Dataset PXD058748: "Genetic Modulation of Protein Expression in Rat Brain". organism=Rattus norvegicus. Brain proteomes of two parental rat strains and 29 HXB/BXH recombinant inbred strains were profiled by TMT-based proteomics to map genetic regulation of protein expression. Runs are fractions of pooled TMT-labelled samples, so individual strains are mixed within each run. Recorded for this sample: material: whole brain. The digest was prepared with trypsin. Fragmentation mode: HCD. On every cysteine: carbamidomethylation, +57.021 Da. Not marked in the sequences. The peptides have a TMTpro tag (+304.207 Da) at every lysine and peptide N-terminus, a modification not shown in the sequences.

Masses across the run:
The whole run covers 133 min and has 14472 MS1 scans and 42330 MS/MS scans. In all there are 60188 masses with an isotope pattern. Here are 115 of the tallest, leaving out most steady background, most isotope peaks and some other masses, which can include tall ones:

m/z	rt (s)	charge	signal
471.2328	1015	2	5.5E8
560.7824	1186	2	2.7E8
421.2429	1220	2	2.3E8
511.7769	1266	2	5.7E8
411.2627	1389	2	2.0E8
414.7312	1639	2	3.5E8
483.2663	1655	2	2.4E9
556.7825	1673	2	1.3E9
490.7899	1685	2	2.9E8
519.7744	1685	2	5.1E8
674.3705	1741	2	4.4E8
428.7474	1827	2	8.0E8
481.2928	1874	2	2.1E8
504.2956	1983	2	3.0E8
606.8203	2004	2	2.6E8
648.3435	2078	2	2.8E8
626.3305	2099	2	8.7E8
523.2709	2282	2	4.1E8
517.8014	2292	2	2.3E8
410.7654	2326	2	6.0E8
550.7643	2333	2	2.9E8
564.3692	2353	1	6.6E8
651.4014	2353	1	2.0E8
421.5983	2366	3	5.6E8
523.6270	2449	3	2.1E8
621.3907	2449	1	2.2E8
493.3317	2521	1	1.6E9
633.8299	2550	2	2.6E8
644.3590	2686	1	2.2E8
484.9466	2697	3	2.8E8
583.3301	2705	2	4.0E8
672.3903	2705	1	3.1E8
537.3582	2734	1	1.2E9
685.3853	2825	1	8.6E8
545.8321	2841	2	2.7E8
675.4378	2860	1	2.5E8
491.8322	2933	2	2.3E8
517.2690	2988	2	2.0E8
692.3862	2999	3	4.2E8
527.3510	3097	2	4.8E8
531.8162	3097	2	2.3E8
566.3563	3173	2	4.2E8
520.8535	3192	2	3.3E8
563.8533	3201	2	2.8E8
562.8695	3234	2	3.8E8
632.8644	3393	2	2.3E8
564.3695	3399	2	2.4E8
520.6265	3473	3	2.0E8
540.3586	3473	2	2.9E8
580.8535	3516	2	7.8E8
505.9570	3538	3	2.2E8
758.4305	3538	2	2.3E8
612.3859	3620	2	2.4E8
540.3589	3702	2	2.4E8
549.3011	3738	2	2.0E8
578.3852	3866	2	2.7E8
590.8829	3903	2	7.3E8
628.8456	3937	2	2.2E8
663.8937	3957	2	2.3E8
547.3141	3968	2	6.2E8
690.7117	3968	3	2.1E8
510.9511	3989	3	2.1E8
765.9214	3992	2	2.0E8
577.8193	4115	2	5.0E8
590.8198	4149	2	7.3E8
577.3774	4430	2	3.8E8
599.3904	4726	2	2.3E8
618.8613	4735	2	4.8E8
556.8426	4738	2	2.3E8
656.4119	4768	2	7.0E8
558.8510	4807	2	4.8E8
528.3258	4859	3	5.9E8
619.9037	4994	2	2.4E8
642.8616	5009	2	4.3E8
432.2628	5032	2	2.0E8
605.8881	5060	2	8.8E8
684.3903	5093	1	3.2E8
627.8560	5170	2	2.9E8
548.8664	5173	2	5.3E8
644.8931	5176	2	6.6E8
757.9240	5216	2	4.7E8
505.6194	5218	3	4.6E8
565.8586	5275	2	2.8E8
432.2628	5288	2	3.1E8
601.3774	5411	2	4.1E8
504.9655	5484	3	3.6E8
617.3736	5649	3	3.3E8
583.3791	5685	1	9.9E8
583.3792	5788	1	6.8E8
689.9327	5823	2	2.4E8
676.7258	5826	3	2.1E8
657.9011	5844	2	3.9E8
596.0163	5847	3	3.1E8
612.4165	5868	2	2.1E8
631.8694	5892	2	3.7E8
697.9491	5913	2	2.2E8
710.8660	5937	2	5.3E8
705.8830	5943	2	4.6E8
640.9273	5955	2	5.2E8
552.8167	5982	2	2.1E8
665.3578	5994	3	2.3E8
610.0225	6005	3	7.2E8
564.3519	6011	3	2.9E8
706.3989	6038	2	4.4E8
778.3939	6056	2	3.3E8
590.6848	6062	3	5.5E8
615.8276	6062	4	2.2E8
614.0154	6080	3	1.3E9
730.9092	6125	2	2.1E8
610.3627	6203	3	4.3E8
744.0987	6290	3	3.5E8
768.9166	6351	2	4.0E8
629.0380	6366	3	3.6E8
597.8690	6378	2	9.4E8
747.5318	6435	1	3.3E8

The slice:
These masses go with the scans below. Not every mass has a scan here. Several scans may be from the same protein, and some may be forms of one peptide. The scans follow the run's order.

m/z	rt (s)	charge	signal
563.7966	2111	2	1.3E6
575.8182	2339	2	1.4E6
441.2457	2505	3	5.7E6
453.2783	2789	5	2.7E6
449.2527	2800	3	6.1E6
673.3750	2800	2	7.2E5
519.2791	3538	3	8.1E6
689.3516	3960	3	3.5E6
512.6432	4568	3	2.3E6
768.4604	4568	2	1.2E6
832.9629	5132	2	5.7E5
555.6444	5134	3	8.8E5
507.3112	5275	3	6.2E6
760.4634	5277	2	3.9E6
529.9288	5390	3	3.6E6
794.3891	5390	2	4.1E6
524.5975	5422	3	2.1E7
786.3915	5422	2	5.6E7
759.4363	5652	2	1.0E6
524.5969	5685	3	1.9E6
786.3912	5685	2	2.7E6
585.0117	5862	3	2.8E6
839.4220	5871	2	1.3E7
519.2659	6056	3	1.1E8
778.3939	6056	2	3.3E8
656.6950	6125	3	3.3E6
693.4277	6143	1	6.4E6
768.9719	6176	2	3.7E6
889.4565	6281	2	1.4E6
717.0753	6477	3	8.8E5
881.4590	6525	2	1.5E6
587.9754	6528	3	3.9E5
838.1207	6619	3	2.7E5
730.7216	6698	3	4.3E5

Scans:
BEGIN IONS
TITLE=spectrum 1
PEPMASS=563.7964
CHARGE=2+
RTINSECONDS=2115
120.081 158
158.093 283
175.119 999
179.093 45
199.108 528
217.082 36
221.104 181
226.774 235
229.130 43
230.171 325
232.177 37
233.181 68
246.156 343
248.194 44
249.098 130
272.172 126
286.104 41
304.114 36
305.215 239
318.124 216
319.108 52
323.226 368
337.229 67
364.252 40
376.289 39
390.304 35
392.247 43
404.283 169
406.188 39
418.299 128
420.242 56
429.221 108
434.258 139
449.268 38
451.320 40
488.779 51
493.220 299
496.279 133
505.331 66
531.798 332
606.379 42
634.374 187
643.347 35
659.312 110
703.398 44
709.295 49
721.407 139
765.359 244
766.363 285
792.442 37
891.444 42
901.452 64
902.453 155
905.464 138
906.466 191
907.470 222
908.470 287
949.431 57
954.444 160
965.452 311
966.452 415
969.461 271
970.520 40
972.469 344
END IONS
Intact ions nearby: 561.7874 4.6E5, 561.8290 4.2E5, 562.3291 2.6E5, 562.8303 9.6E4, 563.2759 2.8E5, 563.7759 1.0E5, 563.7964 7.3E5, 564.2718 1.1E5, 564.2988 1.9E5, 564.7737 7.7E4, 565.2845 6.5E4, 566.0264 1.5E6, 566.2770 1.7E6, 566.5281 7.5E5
Top hit: LSESACR, 0.85
Protein: Son of sevenless homolog 1 (Drosophila) (Sos1, A6H9Q3)
Fragment ions: y1-NH3 at 158.093, y1 at 175.119, int(SES-H2O) at 286.104, int(SES) at 304.114, tag ion at 305.215, y2-NH3 at 318.124, int(SAC) at 319.108, a1 at 390.304, y3 at 406.188, b1 at 418.299, y4 at 493.220, b2 at 505.331, a3 at 606.379, b3 at 634.374, b4-H2O at 703.398, y6 at 709.295, b4 at 721.407, b5 at 792.442

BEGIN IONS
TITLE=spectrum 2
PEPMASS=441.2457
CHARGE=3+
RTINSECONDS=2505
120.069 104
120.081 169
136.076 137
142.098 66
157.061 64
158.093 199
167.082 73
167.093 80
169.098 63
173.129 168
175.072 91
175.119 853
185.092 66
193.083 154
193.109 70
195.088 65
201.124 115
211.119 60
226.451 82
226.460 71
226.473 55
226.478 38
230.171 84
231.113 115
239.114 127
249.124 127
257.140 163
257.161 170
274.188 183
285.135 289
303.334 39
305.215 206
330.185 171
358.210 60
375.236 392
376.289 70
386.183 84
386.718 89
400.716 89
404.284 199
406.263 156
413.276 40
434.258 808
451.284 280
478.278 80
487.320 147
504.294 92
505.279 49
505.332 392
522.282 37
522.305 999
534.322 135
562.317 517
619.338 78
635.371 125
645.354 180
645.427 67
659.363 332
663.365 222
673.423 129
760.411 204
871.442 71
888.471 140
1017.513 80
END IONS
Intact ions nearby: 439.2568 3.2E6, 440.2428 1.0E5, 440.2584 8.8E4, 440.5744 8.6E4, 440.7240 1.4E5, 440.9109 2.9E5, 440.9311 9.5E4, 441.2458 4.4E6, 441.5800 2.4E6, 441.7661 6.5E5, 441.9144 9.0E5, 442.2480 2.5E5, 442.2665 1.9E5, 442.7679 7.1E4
Top hit: EQTHFTVR, 0.99
Protein: Large ribosomal subunit protein bL12m (Mrpl12, D3ZXF9)
Fragment ions: imm(F) at 120.081, y1-NH3 at 158.093, int(TV-CO) at 173.129, y1 at 175.119, int(TV) at 201.124, int(TH-CO) at 211.119, int(FT-H2O) at 231.113, int(TH) at 239.114, int(FT) at 249.124, int(HF-CO) at 257.140, y2-NH3 at 257.161, y2 at 274.188, int(HF) at 285.135, tag ion at 305.215, y5^2+ at 330.185, y3-NH3 at 358.210, y3 at 375.236, int(THF) at 386.183, b4^2+ at 400.716, a1 at 406.263, b1 at 434.258, y4-H2O at 504.294, y4-NH3 at 505.279, y4 at 522.305, a2 at 534.322, b2 at 562.317, a3 at 635.371, b3-H2O at 645.354, y5 at 659.363, b3 at 663.365, y6 at 760.411, y7-NH3 at 871.442, y7 at 888.471

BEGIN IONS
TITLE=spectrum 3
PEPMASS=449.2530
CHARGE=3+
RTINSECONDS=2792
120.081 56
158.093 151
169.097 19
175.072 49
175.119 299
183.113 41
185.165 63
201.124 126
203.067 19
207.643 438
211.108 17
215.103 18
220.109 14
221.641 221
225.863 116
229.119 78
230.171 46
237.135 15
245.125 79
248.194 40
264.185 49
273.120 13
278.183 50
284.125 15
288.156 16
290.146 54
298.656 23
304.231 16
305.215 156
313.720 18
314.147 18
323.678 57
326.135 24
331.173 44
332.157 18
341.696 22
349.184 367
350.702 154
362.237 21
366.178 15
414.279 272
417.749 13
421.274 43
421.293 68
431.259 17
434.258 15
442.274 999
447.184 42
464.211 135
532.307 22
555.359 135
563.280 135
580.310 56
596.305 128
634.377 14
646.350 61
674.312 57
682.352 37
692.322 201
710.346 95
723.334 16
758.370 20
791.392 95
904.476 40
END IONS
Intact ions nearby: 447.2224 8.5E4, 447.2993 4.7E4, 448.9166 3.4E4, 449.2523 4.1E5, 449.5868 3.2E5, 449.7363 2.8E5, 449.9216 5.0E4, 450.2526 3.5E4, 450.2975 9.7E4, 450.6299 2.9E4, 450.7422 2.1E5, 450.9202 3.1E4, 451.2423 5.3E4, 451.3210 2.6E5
Top hit: HLVEVDSSR, 0.99
Protein: Lamin B2 (Lmnb2, D3ZLC1)
Fragment ions: y1-NH3 at 158.093, int(SS) at 175.072, y1 at 175.119, int(VE-CO) at 201.124, int(DS) at 203.067, int(VE-H2O) at 211.108, int(VD) at 215.103, b1^2+ at 221.641, int(VE) at 229.119, y2-NH3 at 245.125, b2^2+ at 278.183, tag ion at 305.215, y3-H2O at 331.173, y3-NH3 at 332.157, y3 at 349.184, a1 at 414.279, b1 at 442.274, y4-NH3 at 447.184, y4 at 464.211, b2 at 555.359, y5 at 563.280, y6-H2O at 674.312, y6 at 692.322, y7 at 791.392, y8 at 904.476

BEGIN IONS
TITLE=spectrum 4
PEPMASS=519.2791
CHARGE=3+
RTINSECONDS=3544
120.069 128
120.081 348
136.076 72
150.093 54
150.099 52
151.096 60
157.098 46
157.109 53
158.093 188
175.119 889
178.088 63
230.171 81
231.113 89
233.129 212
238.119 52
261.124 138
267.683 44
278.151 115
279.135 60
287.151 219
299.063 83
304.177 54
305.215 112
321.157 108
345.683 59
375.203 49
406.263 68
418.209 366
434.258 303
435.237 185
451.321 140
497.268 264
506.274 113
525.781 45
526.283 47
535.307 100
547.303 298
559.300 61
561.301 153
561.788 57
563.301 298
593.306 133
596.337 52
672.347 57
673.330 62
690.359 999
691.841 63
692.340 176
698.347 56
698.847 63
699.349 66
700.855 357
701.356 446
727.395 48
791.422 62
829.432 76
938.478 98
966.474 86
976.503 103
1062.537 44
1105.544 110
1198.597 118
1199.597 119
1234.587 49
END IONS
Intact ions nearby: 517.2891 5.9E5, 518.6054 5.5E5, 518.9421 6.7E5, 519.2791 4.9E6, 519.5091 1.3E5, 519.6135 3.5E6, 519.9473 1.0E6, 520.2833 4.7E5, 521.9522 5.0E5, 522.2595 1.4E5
Top hit: EEFRPSAPYR, 0.99
Protein: 4-aminobutyrate aminotransferase, mitochondrial (Abat, P50554)
Fragment ions: imm(F) at 120.081, imm(Y) at 136.076, y1-H2O at 157.109, y1-NH3 at 158.093, y1 at 175.119, int(PY-CO) at 233.129, int(PY) at 261.124, int(FR) at 304.177, tag ion at 305.215, y2-NH3 at 321.157, y6^2+ at 345.683, a1 at 406.263, y3-NH3 at 418.209, b1 at 434.258, y3 at 435.237, y8^2+ at 497.268, y4 at 506.274, b6^2+ at 525.781, b6^2+ iso1 at 526.283, a2 at 535.307, b7^2+ at 561.301, y9^2+ at 561.788, b2 at 563.301, y5 at 593.306, y6-H2O at 672.347, y6-NH3 at 673.330, y6 at 690.359, y7-NH3 at 829.432, y8-NH3 at 976.503, y9-NH3 at 1105.544

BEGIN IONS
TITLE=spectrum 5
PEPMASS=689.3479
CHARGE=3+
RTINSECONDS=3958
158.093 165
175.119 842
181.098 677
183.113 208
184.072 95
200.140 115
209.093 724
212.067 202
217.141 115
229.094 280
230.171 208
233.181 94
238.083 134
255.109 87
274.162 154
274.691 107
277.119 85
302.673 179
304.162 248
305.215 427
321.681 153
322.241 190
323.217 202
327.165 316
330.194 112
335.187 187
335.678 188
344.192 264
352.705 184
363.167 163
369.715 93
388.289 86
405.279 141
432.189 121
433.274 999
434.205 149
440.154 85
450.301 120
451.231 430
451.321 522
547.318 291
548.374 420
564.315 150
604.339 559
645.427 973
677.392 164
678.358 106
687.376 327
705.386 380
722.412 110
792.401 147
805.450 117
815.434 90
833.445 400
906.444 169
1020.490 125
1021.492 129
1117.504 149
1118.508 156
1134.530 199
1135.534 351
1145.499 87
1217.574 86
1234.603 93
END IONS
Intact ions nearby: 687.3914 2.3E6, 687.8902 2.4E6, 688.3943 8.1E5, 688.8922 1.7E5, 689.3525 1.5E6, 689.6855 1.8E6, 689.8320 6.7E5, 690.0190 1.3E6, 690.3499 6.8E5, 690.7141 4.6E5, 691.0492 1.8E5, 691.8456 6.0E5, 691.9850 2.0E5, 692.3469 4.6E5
Top hit: QNGTQVNNNNNIFER, 0.90
Protein: Neurabin-1 (Ppp1r9a, O35867)
Fragment ions: y1-NH3 at 158.093, y1 at 175.119, y2 at 304.162, tag ion at 305.215, a1 at 405.279, b1 at 433.274, y3-NH3 at 434.205, y3 at 451.231, b2 at 547.318, y4 at 564.315, b3 at 604.339, a4 at 677.392, y5 at 678.358, b4-H2O at 687.376, b4 at 705.386, y6 at 792.401, a5 at 805.450, b5-H2O at 815.434, b5 at 833.445, y7 at 906.444, y8 at 1020.490, y8 iso1 at 1021.492, y9-NH3 at 1117.504, y9-NH3 iso1 at 1118.508, y9 at 1134.530

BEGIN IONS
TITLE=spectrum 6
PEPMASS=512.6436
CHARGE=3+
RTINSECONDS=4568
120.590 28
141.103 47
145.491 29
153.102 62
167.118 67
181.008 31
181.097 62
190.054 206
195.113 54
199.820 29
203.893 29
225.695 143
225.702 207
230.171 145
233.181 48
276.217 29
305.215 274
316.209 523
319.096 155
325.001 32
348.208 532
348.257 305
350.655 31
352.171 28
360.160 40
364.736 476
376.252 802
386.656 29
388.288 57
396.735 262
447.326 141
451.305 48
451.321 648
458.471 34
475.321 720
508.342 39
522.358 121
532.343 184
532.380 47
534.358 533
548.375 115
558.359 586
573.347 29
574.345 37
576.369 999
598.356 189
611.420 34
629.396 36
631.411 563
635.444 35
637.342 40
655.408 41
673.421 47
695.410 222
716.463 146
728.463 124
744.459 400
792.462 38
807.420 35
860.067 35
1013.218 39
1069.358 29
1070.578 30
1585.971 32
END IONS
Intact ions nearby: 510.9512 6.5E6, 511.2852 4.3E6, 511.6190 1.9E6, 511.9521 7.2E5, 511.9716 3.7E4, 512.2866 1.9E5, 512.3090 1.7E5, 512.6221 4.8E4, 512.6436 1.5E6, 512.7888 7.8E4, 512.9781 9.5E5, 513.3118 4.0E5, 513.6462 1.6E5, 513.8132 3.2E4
Top hit: AVTPAPPM(ox)K, 0.99
Protein: NADH dehydrogenase [ubiquinone] 1 alpha subcomplex subunit 7 (Ndufa7, F7FE81)
Fragment ions: int(PP-CO) at 167.118, int(PP) at 195.113, tag ion at 305.215, y3-CH4SO^2+ at 316.209, y3^2+ at 348.208, a1 at 348.257, y4-CH4SO^2+ at 364.736, b1 at 376.252, y4^2+ at 396.735, a2 at 447.326, y1 at 451.321, b2 at 475.321, y2-CH4SO at 534.358, a3 at 548.375, b3-H2O at 558.359, b3 at 576.369, y2 at 598.356, y3-CH4SO at 631.411, b4-H2O at 655.408, b4 at 673.421, y3 at 695.410, a5 at 716.463, y4-CH4SO at 728.463, b5 at 744.459, y4 at 792.462

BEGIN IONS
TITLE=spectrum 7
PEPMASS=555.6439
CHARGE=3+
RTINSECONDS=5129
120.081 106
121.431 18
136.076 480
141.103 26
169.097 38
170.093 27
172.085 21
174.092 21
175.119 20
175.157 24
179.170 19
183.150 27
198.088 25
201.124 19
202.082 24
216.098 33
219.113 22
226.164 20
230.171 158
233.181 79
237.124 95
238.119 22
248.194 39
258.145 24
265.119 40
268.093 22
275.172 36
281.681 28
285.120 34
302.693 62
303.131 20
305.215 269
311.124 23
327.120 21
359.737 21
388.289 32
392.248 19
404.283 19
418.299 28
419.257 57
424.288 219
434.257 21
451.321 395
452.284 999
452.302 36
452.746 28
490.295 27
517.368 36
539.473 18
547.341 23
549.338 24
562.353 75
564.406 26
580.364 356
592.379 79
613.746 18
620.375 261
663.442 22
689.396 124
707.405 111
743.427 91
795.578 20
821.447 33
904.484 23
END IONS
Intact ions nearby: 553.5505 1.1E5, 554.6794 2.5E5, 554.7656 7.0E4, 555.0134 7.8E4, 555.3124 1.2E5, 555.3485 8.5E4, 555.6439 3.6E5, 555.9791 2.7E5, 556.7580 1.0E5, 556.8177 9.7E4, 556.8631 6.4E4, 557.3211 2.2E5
Top hit: FPASNTYEK, 0.99
Protein: Syntaphilin (Snph, B5DF41)
Fragment ions: imm(F) at 120.081, imm(Y) at 136.076, int(PA-CO) at 141.103, int(PA) at 169.097, int(NT-H2O) at 198.088, int(SN) at 202.082, int(NT) at 216.098, y1^2+ at 226.164, int(TY-CO) at 237.124, int(TY) at 265.119, y2-H2O^2+ at 281.681, int(SNT-H2O) at 285.120, int(SNT) at 303.131, tag ion at 305.215, a1 at 424.288, y1 at 451.321, b1 at 452.284, b2 at 549.338, y2-H2O at 562.353, y2 at 580.364, a3 at 592.379, b3 at 620.375, b4-H2O at 689.396, b4 at 707.405, y3 at 743.427, b5 at 821.447, b6-H2O at 904.484

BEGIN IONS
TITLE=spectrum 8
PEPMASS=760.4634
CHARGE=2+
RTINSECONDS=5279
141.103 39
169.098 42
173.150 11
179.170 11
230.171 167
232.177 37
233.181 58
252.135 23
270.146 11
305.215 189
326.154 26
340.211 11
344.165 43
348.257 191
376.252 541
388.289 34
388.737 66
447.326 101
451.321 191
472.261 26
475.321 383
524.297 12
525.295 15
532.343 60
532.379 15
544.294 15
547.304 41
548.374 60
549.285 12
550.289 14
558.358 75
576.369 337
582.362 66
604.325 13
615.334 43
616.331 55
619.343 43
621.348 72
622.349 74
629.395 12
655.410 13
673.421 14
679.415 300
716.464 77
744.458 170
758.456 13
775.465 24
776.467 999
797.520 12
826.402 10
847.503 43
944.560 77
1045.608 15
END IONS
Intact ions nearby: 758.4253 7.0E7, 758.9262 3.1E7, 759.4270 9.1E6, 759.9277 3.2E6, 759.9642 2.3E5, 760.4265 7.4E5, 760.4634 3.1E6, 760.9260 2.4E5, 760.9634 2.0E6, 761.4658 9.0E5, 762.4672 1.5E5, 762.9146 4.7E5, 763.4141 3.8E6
Against scan 6, the neutral mass is about 16.00 Da lighter. The peaks in common include scan 6's b1, b2, b3, b4, b5 and y1. Shifted by that mass, divided by the ion's charge: scan 6's y2 to 582.362, y3 to 679.415, y4 to 776.467, y4^2+ to 388.737.
Top hit: AVTPAPPMK, 0.99
Protein: NADH dehydrogenase [ubiquinone] 1 alpha subcomplex subunit 7 (Ndufa7, F7FE81)
Fragment ions: int(PA-CO) at 141.103, int(PA) at 169.098, int(TPA-H2O) at 252.135, int(TPA) at 270.146, tag ion at 305.215, int(PPM) at 326.154, a1 at 348.257, b1 at 376.252, y4^2+ at 388.737, a2 at 447.326, y1 at 451.321, b2 at 475.321, a3 at 548.374, b3-H2O at 558.358, b3 at 576.369, y2 at 582.362, b4-H2O at 655.410, b4 at 673.421, y3 at 679.415, a5 at 716.464, b5 at 744.458, y4-H2O at 758.456, y4 at 776.467, y5 at 847.503, y6 at 944.560, y7 at 1045.608

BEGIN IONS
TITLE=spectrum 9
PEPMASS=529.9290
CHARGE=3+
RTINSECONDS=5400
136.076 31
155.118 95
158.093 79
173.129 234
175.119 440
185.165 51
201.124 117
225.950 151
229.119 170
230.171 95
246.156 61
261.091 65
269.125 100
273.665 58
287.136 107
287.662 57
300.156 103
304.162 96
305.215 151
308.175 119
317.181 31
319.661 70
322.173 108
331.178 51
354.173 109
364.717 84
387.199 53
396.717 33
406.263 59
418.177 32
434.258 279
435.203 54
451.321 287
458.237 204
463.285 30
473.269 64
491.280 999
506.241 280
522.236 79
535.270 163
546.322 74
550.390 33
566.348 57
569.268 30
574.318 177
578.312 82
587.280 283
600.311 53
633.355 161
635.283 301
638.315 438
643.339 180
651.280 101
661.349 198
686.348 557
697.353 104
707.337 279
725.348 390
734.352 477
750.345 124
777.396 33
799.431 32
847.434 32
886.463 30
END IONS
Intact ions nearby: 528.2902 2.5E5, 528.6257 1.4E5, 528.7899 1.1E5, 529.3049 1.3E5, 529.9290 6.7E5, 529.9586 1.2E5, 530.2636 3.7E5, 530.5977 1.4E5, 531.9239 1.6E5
Top hit: EGM(ox)SIVEAM(ox)ER, 0.99
Protein: Peptidyl-prolyl cis-trans isomerase A (Ppia, P10111)
Fragment ions: y1-NH3 at 158.093, y1 at 175.119, y2-NH3 at 287.136, int(VEA) at 300.156, y2 at 304.162, tag ion at 305.215, y3-CH4SO at 387.199, a1 at 406.263, b1 at 434.258, y4-CH4SO at 458.237, a2 at 463.285, b2-H2O at 473.269, b2 at 491.280, y4 at 522.236, b3-CH4SO at 574.318, y5-CH4SO at 587.280, b3 at 638.315, y5 at 651.280, b4-CH4SO at 661.349, y6-CH4SO at 686.348, a4 at 697.353, b4-H2O at 707.337, b4 at 725.348, y6 at 750.345, y7-CH4SO at 799.431, y8-CH4SO at 886.463

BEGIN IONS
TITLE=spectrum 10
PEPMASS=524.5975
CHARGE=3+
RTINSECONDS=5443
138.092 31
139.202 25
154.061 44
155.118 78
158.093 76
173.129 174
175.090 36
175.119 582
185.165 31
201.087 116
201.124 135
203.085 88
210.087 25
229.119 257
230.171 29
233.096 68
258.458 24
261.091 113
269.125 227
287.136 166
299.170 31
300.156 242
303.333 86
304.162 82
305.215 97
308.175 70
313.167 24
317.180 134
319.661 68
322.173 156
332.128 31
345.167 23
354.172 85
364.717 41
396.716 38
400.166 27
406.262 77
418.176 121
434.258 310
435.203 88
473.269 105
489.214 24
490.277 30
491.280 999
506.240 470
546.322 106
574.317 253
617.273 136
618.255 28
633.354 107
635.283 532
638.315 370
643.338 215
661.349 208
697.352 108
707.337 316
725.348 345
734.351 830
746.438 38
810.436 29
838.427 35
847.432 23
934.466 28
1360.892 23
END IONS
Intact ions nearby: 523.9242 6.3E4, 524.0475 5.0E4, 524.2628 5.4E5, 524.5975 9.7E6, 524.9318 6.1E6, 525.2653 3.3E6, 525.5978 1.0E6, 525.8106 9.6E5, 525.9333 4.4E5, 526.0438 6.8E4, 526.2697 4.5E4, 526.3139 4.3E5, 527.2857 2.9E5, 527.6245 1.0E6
Compared with scan 9, the neutral mass is about 15.99 Da lighter. Recurring here: that scan's b1, b2, b3, b4, y1 and y2. Moved by the same mass: scan 9's y4 to 506.240, y5 to 635.283, y6 to 734.351.
Top hit: EGM(ox)SIVEAMER, 0.99
Protein: Peptidyl-prolyl cis-trans isomerase A (Ppia, P10111)
Fragment ions: y1-NH3 at 158.093, int(SI-CO) at 173.129, int(AM-CO) at 175.090, y1 at 175.119, int(EA) at 201.087, int(SI) at 201.124, int(AM) at 203.085, int(VE) at 229.119, int(ME-CO) at 233.096, int(ME) at 261.091, y2-NH3 at 287.136, int(VEA) at 300.156, y2 at 304.162, tag ion at 305.215, int(EAM) at 332.128, a1 at 406.262, y3-NH3 at 418.176, b1 at 434.258, y3 at 435.203, b2-H2O at 473.269, y4-NH3 at 489.214, b2 at 491.280, y4 at 506.240, b3-CH4SO at 574.317, y5-H2O at 617.273, y5-NH3 at 618.255, y5 at 635.283, b3 at 638.315, b4-CH4SO at 661.349, a4 at 697.352, b4-H2O at 707.337, b4 at 725.348, y6 at 734.351, a5 at 810.436, b5 at 838.427, y7 at 847.432, y8 at 934.466

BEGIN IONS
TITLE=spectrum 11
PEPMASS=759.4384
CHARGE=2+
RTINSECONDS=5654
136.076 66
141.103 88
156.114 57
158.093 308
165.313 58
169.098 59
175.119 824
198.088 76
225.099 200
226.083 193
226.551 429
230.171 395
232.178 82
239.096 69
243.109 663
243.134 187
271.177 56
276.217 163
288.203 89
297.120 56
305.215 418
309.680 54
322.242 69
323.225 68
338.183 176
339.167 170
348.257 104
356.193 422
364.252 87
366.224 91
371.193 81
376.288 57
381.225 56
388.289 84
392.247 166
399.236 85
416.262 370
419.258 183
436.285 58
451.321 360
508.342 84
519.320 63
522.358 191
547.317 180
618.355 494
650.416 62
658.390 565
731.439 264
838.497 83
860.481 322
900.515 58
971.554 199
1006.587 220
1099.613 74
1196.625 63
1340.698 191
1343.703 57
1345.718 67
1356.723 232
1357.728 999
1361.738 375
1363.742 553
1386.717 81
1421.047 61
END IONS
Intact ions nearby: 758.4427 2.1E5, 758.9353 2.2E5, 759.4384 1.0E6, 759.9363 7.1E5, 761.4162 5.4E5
Top hit: NQALELEQLR, 0.99
Protein: Synemin (Synm, G3V9G5)
Fragment ions: y1-NH3 at 158.093, y1 at 175.119, y2-NH3 at 271.177, y2 at 288.203, tag ion at 305.215, int(LEQ) at 371.193, y3-NH3 at 399.236, y3 at 416.262, b1 at 419.258, a2 at 519.320, b2 at 547.317, b3 at 618.355, y5 at 658.390, b4 at 731.439, b5 at 860.481, y7 at 900.515, y8 at 971.554, y9 at 1099.613

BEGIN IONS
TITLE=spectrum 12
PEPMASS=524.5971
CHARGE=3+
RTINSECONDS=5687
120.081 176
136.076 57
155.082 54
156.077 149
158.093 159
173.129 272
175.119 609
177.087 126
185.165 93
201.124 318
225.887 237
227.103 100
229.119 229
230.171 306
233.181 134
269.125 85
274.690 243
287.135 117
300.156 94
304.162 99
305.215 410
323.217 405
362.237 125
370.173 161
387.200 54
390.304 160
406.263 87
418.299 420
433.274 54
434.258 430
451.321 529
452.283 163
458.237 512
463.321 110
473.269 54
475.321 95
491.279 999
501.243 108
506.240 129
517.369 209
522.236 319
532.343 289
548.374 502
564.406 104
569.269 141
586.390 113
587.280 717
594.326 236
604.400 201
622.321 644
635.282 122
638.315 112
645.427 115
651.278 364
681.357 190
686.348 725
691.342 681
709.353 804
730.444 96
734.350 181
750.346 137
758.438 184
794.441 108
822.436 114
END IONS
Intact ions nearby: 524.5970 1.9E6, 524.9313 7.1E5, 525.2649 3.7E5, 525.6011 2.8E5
The same precursor as scan 10, but 4 min later. A modification may sit on another residue here, which would move the fragments between the two sites. Shared peaks include that scan's b1, b2, y1 and y2.
Top hit: EGMSIVEAM(ox)ER, 0.99
Protein: Peptidyl-prolyl cis-trans isomerase A (Ppia, P10111)
Fragment ions: y1-NH3 at 158.093, y1 at 175.119, y2-NH3 at 287.135, int(VEA) at 300.156, y2 at 304.162, tag ion at 305.215, y3-CH4SO at 387.200, a1 at 406.263, b1 at 434.258, y4-CH4SO at 458.237, b2-H2O at 473.269, b2 at 491.279, y4 at 522.236, y5-CH4SO at 587.280, a3 at 594.326, b3 at 622.321, y5 at 651.278, a4 at 681.357, y6-CH4SO at 686.348, b4-H2O at 691.342, b4 at 709.353, y6 at 750.346, a5 at 794.441, b5 at 822.436

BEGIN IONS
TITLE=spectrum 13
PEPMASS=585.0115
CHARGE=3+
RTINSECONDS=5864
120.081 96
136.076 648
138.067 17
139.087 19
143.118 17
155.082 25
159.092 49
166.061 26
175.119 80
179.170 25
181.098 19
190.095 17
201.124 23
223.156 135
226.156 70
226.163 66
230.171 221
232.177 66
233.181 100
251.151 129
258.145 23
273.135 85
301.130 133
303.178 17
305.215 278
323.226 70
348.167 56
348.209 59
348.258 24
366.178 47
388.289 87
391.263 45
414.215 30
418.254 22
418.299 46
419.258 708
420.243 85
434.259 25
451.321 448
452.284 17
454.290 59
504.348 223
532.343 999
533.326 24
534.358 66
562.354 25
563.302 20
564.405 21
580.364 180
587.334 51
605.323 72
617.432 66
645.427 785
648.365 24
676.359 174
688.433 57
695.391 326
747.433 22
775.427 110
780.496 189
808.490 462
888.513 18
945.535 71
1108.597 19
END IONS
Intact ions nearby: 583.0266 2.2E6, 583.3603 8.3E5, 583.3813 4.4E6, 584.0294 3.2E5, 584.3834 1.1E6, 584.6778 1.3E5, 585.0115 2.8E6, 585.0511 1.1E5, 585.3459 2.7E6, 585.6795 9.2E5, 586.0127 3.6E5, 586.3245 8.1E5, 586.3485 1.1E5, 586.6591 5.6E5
Top hit: NILYHLDEK, 0.99
Protein: N-acetylated alpha-linked acidic dipeptidase-like 2 (Naaladl2, A0A8I6ACN8)
Fragment ions: imm(Y) at 136.076, int(HL-CO) at 223.156, y1^2+ at 226.163, int(HL) at 251.151, int(YH-CO) at 273.135, int(YH) at 301.130, tag ion at 305.215, int(HLD) at 366.178, a1 at 391.263, int(LYH) at 414.215, b1 at 419.258, y1 at 451.321, a2 at 504.348, b2 at 532.343, y2-H2O at 562.354, y2 at 580.364, b7^2+ at 587.334, a3 at 617.432, b3 at 645.427, y3 at 695.391, a4 at 780.496, b4 at 808.490, y6 at 1108.597

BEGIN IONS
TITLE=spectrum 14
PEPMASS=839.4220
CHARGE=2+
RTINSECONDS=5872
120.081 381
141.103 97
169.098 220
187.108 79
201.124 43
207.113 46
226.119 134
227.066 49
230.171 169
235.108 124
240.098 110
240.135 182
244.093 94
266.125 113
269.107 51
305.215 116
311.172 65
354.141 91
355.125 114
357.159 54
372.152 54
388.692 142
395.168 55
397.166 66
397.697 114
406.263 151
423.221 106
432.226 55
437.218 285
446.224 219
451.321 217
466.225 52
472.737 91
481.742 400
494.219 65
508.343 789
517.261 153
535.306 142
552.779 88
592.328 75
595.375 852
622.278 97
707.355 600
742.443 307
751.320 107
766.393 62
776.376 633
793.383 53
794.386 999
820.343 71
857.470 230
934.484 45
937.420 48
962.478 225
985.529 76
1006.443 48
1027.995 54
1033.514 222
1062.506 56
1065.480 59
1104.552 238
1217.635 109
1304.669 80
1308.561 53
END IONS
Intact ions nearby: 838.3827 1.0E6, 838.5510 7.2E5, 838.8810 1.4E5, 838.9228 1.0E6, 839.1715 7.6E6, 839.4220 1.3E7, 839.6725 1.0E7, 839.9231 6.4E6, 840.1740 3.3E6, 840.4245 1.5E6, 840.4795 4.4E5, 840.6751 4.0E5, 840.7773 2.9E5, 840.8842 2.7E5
Top hit: EWSSECSGK, 0.35
Protein: Endothelium and lymphocyte associated ASCH domain 2 (Eola2, D3ZPT1), if the peptide is right
Fragment ions: tag ion at 305.215, a1 at 406.263, y1 at 451.321, y2 at 508.343, y3 at 595.375

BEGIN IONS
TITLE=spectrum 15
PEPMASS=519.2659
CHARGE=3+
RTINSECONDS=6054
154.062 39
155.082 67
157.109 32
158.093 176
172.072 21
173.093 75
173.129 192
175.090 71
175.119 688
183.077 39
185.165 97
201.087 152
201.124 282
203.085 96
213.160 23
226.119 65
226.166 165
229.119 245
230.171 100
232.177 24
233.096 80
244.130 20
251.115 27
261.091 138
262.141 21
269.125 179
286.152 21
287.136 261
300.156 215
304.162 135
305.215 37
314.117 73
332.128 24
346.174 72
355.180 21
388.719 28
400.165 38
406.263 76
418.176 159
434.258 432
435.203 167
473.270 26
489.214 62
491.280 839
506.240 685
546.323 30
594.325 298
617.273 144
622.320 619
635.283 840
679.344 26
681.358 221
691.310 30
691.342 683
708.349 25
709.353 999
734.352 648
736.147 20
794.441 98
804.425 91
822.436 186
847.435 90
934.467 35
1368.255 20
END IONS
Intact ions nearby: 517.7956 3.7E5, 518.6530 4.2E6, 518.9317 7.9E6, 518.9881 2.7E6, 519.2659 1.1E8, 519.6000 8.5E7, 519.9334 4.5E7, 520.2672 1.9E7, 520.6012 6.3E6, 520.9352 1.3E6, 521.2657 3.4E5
Relative to scan 12, this peptide measures about 15.99 Da lighter. The peaks in common include scan 12's b1, b2, b3, b4, b5, y1 and y2. Moved by the same mass: that scan's y4 to 506.240, y5 to 635.283, y6 to 734.352.
Top hit: EGMSIVEAMER, 0.99
Protein: Peptidyl-prolyl cis-trans isomerase A (Ppia, P10111)
Fragment ions: y1-H2O at 157.109, y1-NH3 at 158.093, int(EA-CO) at 173.093, int(SI-CO) at 173.129, int(AM-CO) at 175.090, y1 at 175.119, int(EA-H2O) at 183.077, int(IV-CO) at 185.165, int(EA) at 201.087, int(SI) at 201.124, int(AM) at 203.085, int(IV) at 213.160, int(VE) at 229.119, int(ME-CO) at 233.096, int(ME) at 261.091, y2-H2O at 286.152, y2-NH3 at 287.136, int(VEA) at 300.156, y2 at 304.162, tag ion at 305.215, int(EAM-H2O) at 314.117, int(EAM) at 332.128, a1 at 406.263, y3-NH3 at 418.176, b1 at 434.258, y3 at 435.203, b2-H2O at 473.270, y4-NH3 at 489.214, b2 at 491.280, y4 at 506.240, a3 at 594.325, y5-H2O at 617.273, b3 at 622.320, y5 at 635.283, a4 at 681.358, b4-H2O at 691.342, b4 at 709.353, y6 at 734.352, a5 at 794.441, b5-H2O at 804.425, b5 at 822.436, y7 at 847.435, y8 at 934.467

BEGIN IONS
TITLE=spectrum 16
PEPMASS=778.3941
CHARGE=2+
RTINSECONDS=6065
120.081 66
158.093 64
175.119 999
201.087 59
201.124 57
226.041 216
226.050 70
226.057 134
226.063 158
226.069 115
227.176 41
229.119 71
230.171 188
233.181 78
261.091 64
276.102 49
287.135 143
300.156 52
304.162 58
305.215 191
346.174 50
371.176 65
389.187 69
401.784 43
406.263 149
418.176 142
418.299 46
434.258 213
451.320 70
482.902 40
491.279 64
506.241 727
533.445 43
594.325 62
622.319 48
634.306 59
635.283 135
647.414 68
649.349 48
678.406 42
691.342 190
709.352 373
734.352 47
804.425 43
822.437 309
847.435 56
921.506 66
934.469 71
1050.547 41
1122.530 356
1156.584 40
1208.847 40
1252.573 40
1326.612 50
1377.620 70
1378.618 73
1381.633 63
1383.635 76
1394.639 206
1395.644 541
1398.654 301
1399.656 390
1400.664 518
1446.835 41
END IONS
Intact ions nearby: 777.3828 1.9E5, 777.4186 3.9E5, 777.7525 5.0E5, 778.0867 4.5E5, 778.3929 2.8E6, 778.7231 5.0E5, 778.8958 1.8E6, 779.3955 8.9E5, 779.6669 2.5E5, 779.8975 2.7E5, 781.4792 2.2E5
The same neutral mass as scan 15, in a different charge state and at about the same time. Shared peaks include scan 15's b5, y1, y2, y4, y5, y6, y7 and y8.
Top hit: EGMSIVEAMER, 0.99
Protein: Peptidyl-prolyl cis-trans isomerase A (Ppia, P10111)
Fragment ions: y1-NH3 at 158.093, y1 at 175.119, int(EA) at 201.087, int(SI) at 201.124, int(VE) at 229.119, int(ME) at 261.091, int(GMS) at 276.102, y2-NH3 at 287.135, int(VEA) at 300.156, y2 at 304.162, tag ion at 305.215, int(GMSI) at 389.187, a1 at 406.263, y3-NH3 at 418.176, b1 at 434.258, b2 at 491.279, y4 at 506.241, a3 at 594.325, b3 at 622.319, y5 at 635.283, b4-H2O at 691.342, b4 at 709.352, y6 at 734.352, b5-H2O at 804.425, b5 at 822.437, y7 at 847.435, b6 at 921.506, y8 at 934.469, b7 at 1050.547, y10 at 1122.530

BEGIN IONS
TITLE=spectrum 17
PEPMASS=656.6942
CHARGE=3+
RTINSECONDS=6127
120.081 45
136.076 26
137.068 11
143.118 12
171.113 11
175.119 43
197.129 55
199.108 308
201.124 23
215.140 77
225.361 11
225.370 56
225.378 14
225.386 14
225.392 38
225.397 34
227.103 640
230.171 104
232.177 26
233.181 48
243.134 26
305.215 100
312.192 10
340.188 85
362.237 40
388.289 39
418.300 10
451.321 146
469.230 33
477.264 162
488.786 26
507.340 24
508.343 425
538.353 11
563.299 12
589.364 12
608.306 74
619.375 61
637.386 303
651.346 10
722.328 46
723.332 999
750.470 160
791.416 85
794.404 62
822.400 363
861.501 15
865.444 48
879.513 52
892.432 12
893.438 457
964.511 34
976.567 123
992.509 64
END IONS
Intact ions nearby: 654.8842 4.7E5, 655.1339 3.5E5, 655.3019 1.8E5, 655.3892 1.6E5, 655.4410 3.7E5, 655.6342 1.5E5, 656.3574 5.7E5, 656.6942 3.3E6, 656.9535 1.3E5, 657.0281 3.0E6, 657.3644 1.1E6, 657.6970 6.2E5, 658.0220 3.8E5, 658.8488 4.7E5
Top hit: GDMDVAVPEIEGK, 0.99
Protein: AHNAK nucleoprotein (Ahnak, A0ABK0LFP9)
Fragment ions: int(VA-CO) at 143.118, int(VA) at 171.113, int(VP) at 197.129, int(PE-CO) at 199.108, int(EI-CO) at 215.140, int(PE) at 227.103, int(EI) at 243.134, tag ion at 305.215, int(PEI) at 340.188, b1 at 362.237, y1 at 451.321, int(PEIE) at 469.230, b2 at 477.264, y6^2+ at 488.786, y2 at 508.343, b3 at 608.306, y3-H2O at 619.375, y3 at 637.386, b4 at 723.332, y4 at 750.470, a5 at 794.404, b5 at 822.400, y5-H2O at 861.501, a6 at 865.444, y5 at 879.513, b6 at 893.438, a7 at 964.511, y6 at 976.567, b7 at 992.509

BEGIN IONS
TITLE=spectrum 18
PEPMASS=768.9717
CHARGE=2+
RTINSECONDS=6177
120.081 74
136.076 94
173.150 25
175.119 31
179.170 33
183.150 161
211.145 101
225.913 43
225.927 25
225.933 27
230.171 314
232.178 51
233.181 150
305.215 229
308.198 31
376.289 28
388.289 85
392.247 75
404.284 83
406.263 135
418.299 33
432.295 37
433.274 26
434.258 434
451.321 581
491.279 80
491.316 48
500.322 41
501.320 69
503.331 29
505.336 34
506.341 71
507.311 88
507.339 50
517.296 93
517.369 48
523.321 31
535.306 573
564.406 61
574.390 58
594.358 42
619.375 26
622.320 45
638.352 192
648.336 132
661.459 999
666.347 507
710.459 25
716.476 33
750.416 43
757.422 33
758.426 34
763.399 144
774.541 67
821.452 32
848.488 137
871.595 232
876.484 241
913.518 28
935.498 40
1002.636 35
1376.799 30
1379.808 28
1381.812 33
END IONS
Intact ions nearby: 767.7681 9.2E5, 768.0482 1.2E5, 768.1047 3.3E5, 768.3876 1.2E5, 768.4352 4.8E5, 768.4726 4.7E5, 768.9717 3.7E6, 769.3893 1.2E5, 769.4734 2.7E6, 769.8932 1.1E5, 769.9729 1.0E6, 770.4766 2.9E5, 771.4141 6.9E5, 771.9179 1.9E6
Top hit: ETMPLPLK, 0.99
Protein: Regulator of G-protein signaling 7-binding protein (Rgs7bp, Q5FVH8)
Fragment ions: int(PL-CO) at 183.150, int(PL) at 211.145, tag ion at 305.215, int(PLP) at 308.198, a1 at 406.263, b1 at 434.258, y1 at 451.321, a2 at 507.311, b2-H2O at 517.296, b2 at 535.306, y2 at 564.406, a3 at 638.352, b3-H2O at 648.336, y3 at 661.459, b3 at 666.347, b4 at 763.399, y4 at 774.541, a5 at 848.488, y5 at 871.595, b5 at 876.484, y6 at 1002.636

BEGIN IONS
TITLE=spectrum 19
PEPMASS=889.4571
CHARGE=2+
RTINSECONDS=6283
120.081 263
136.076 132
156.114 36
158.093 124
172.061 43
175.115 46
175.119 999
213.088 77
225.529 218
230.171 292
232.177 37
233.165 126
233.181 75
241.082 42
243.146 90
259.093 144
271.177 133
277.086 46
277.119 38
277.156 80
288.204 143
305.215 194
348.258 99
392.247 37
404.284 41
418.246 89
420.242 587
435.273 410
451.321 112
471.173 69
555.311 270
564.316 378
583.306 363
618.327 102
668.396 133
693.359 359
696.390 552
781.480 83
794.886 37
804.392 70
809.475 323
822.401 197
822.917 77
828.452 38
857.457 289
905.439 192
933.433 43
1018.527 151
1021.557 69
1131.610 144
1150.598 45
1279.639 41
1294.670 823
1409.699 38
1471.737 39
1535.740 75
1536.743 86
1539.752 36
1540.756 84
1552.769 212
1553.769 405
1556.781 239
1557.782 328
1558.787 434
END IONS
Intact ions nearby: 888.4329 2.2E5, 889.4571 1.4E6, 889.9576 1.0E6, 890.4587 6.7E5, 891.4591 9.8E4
Top hit: DYLLM(ox)EEEFIR, 0.99
Protein: 26S proteasome regulatory subunit 4 (Psmc1, P62193)
Fragment ions: imm(F) at 120.081, imm(Y) at 136.076, y1-NH3 at 158.093, y1 at 175.119, int(EE-H2O) at 241.082, int(EE) at 259.093, y2-NH3 at 271.177, int(M(ox)E) at 277.086, int(EF) at 277.119, int(YL) at 277.156, y2 at 288.204, tag ion at 305.215, a1 at 392.247, y3-NH3 at 418.246, b1 at 420.242, y3 at 435.273, a2 at 555.311, y4 at 564.316, b2 at 583.306, a3 at 668.396, y5 at 693.359, b3 at 696.390, a4 at 781.480, y6-H2O at 804.392, b4 at 809.475, y6 at 822.401, precursor-CH4SO^2+ at 857.457, y7-CH4SO at 905.439, y8-CH4SO at 1018.527, b6-CH4SO at 1021.557, y9-CH4SO at 1131.610, b7-CH4SO at 1150.598, b8-CH4SO at 1279.639, y10-CH4SO at 1294.670

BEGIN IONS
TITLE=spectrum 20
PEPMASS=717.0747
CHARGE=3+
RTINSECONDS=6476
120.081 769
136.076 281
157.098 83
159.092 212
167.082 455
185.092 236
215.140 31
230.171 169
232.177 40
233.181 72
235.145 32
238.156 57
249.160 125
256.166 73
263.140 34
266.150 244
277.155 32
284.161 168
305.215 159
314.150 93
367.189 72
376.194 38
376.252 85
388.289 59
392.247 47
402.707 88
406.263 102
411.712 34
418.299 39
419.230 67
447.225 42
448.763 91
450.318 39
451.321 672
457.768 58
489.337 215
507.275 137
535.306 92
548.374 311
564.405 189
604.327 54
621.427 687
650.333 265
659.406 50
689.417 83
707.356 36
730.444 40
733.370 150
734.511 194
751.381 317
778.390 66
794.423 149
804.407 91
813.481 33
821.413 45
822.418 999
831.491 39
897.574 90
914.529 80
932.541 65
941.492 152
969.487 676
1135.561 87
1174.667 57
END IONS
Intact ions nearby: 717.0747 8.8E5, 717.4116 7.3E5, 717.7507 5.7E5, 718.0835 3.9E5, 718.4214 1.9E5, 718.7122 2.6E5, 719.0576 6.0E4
Top hit: TEDTAFPSVYIGLK, 0.99
Protein: Tripartite motif protein 16 (Predicted) (Trim16_predicted, A6HFC4)
Fragment ions: imm(F) at 120.081, imm(Y) at 136.076, int(PS-CO) at 157.098, int(PS-H2O) at 167.082, int(PS) at 185.092, int(VY-CO) at 235.145, int(YI-CO) at 249.160, int(VY) at 263.140, int(PSV-H2O) at 266.150, int(YI) at 277.155, int(PSV) at 284.161, tag ion at 305.215, b1 at 406.263, int(PSVY) at 447.225, y1 at 451.321, b2 at 535.306, y2 at 564.405, y3 at 621.427, b3 at 650.333, b4-H2O at 733.370, y4 at 734.511, b4 at 751.381, a5 at 794.423, b5-H2O at 804.407, b5 at 822.418, y5 at 897.574, a6 at 941.492, b6 at 969.487, b8-H2O at 1135.561

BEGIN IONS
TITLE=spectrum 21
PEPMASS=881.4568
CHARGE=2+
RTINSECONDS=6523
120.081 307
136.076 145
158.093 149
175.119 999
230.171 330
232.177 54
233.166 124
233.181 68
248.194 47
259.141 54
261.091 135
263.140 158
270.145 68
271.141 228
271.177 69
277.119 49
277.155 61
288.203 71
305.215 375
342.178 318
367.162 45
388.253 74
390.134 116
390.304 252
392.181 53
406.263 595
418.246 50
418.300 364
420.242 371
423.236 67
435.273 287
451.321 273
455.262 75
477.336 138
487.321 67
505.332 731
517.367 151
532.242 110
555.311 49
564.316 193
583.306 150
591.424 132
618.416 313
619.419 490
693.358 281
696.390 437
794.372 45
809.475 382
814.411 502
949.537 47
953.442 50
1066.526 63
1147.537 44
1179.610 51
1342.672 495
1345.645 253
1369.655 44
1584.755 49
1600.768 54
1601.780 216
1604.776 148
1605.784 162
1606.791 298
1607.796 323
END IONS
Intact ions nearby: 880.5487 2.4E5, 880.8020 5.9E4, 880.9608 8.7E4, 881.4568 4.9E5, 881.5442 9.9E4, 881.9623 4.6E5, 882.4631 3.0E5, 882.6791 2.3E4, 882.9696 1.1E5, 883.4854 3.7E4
Compared with scan 19, this peptide measures about 16.00 Da lighter. The peaks in common include that scan's b2, b3, b4, y1, y2, y3, y4 and y5.
Top hit: DYLLMEEEFIR, 0.99
Protein: 26S proteasome regulatory subunit 4 (Psmc1, P62193)
Fragment ions: imm(F) at 120.081, imm(Y) at 136.076, y1-NH3 at 158.093, y1 at 175.119, y2-NH3 at 271.177, y2 at 288.203, tag ion at 305.215, int(MEE) at 390.134, y3-NH3 at 418.246, b1 at 420.242, y3 at 435.273, a2 at 555.311, y4 at 564.316, b2 at 583.306, y5 at 693.358, b3 at 696.390, b4 at 809.475, y7 at 953.442, y8 at 1066.526, y9 at 1179.610, y10 at 1342.672

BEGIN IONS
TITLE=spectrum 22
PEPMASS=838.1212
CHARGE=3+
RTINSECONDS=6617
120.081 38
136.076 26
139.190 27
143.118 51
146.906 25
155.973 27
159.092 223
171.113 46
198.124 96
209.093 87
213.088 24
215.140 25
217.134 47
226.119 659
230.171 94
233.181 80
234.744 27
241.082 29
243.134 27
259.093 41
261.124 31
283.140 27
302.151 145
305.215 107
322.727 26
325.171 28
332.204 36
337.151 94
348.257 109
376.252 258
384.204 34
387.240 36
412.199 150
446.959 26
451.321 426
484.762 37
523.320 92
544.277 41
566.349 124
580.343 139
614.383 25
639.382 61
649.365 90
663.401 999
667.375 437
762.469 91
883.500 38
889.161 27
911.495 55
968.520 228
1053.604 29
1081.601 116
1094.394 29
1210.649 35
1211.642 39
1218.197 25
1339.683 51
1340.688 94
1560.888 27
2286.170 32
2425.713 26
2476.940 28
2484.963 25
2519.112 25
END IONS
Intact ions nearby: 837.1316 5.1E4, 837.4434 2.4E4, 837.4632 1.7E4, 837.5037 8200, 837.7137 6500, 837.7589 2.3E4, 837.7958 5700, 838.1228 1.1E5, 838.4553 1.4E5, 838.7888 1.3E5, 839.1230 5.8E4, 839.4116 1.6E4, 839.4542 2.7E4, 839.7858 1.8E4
Top hit: AFGSPFGLEEPQWVPDK, 0.99
Protein: Zinc finger FYVE domain-containing protein 21 (Zfyve21, D3ZVP7)
Fragment ions: imm(F) at 120.081, int(GL-CO) at 143.118, imm(W) at 159.092, int(GL) at 171.113, int(PQ-CO) at 198.124, int(PD) at 213.088, int(LE-CO) at 215.140, int(PQ) at 226.119, int(EE-H2O) at 241.082, int(LE) at 243.134, int(EE) at 259.093, int(PFG) at 302.151, tag ion at 305.215, y3^2+ at 332.204, a1 at 348.257, b1 at 376.252, int(PQW) at 412.199, y1 at 451.321, b2 at 523.320, int(PFGLE) at 544.277, y2 at 566.349, b3 at 580.343, a4 at 639.382, b4-H2O at 649.365, y3 at 663.401, b4 at 667.375, y4 at 762.469, a6 at 883.500, b6 at 911.495, b7 at 968.520, a8 at 1053.604, b8 at 1081.601, b9 at 1210.649, b9 iso1 at 1211.642, b10 at 1339.683

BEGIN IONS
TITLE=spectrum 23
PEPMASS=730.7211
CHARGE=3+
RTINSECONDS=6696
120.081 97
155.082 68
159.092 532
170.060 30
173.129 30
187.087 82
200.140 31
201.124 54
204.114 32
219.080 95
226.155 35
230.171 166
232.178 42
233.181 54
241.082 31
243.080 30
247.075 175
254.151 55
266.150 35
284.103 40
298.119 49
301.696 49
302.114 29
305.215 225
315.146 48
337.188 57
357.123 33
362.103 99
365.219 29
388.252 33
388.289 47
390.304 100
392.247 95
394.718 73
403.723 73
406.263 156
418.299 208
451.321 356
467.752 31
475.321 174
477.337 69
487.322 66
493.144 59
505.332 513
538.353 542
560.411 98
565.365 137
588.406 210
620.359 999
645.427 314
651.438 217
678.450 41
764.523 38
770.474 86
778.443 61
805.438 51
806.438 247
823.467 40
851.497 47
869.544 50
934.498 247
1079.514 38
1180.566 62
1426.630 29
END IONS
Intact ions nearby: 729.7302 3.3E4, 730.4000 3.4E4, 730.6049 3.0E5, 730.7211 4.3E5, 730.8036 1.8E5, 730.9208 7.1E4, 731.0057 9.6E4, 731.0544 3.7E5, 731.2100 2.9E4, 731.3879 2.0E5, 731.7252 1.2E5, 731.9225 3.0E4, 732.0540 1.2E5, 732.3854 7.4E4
Top hit: SLDWQMDMDLLSK, 0.99
Protein: 26S proteasome non-ATPase regulatory subunit 6 (Psmd6, Q6PCT9)
Fragment ions: imm(W) at 159.092, int(LS-CO) at 173.129, int(LS) at 201.124, int(MD-CO) at 219.080, int(MD) at 247.075, int(DW) at 302.114, tag ion at 305.215, int(WQ) at 315.146, int(DMD) at 362.103, b1 at 392.247, y1 at 451.321, a2 at 477.337, b2-H2O at 487.322, int(MDMD) at 493.144, b2 at 505.332, y2 at 538.353, b3 at 620.359, y3 at 651.438, y4 at 764.523, a4 at 778.443, b4 at 806.438, b5 at 934.498, b7 at 1180.566, b9 at 1426.630

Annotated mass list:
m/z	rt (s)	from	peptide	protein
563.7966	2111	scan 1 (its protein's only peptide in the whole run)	LSESACR	Sos1 (rests on one peptide)
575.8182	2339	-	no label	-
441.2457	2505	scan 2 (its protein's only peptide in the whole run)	EQTHFTVR	Mrpl12 (rests on one peptide)
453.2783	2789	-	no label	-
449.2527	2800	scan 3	HLVEVDSSR	Lmnb2
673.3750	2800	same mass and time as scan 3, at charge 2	HLVEVDSSR	Lmnb2
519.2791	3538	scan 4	EEFRPSAPYR	Abat
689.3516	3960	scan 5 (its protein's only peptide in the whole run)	QNGTQVNNNNNIFER	Ppp1r9a (rests on one peptide)
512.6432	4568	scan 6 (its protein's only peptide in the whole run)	AVTPAPPM(ox)K	Ndufa7 (rests on one peptide)
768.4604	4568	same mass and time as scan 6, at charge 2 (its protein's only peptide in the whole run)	AVTPAPPM(ox)K	Ndufa7 (rests on one peptide)
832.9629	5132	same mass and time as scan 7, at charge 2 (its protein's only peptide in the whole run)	FPASNTYEK	Snph (rests on one peptide)
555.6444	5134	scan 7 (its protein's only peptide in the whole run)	FPASNTYEK	Snph (rests on one peptide)
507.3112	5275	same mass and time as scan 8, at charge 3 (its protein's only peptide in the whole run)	AVTPAPPMK	Ndufa7 (rests on one peptide)
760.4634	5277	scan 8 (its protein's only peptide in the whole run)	AVTPAPPMK	Ndufa7 (rests on one peptide)
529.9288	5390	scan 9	EGM(ox)SIVEAM(ox)ER	Ppia
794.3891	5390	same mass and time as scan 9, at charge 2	EGM(ox)SIVEAM(ox)ER	Ppia
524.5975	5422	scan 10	EGM(ox)SIVEAMER	Ppia
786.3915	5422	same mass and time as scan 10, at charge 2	EGM(ox)SIVEAMER	Ppia
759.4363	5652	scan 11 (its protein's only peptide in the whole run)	NQALELEQLR	Synm (rests on one peptide)
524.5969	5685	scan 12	EGMSIVEAM(ox)ER	Ppia
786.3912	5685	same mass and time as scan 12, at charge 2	EGMSIVEAM(ox)ER	Ppia
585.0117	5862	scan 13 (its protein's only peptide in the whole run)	NILYHLDEK	Naaladl2 (rests on one peptide)
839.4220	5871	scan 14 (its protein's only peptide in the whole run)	EWSSECSGK (only a guess)	Eola2, if the peptide is right (rests on one peptide)
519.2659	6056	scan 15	EGMSIVEAMER	Ppia
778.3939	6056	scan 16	EGMSIVEAMER	Ppia
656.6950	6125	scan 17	GDMDVAVPEIEGK	Ahnak
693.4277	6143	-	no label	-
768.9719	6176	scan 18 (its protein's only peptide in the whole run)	ETMPLPLK	Rgs7bp (rests on one peptide)
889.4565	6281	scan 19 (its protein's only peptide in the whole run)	DYLLM(ox)EEEFIR	Psmc1 (rests on one peptide)
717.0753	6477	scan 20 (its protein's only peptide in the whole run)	TEDTAFPSVYIGLK	Tripartite motif protein 16 (Predicted) (A6HFC4) (rests on one peptide)
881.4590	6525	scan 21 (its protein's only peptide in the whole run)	DYLLMEEEFIR	Psmc1 (rests on one peptide)
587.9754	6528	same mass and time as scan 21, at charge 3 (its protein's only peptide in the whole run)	DYLLMEEEFIR	Psmc1 (rests on one peptide)
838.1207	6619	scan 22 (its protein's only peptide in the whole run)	AFGSPFGLEEPQWVPDK	Zfyve21 (rests on one peptide)
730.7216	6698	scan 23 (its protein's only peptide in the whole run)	SLDWQMDMDLLSK	Psmd6 (rests on one peptide)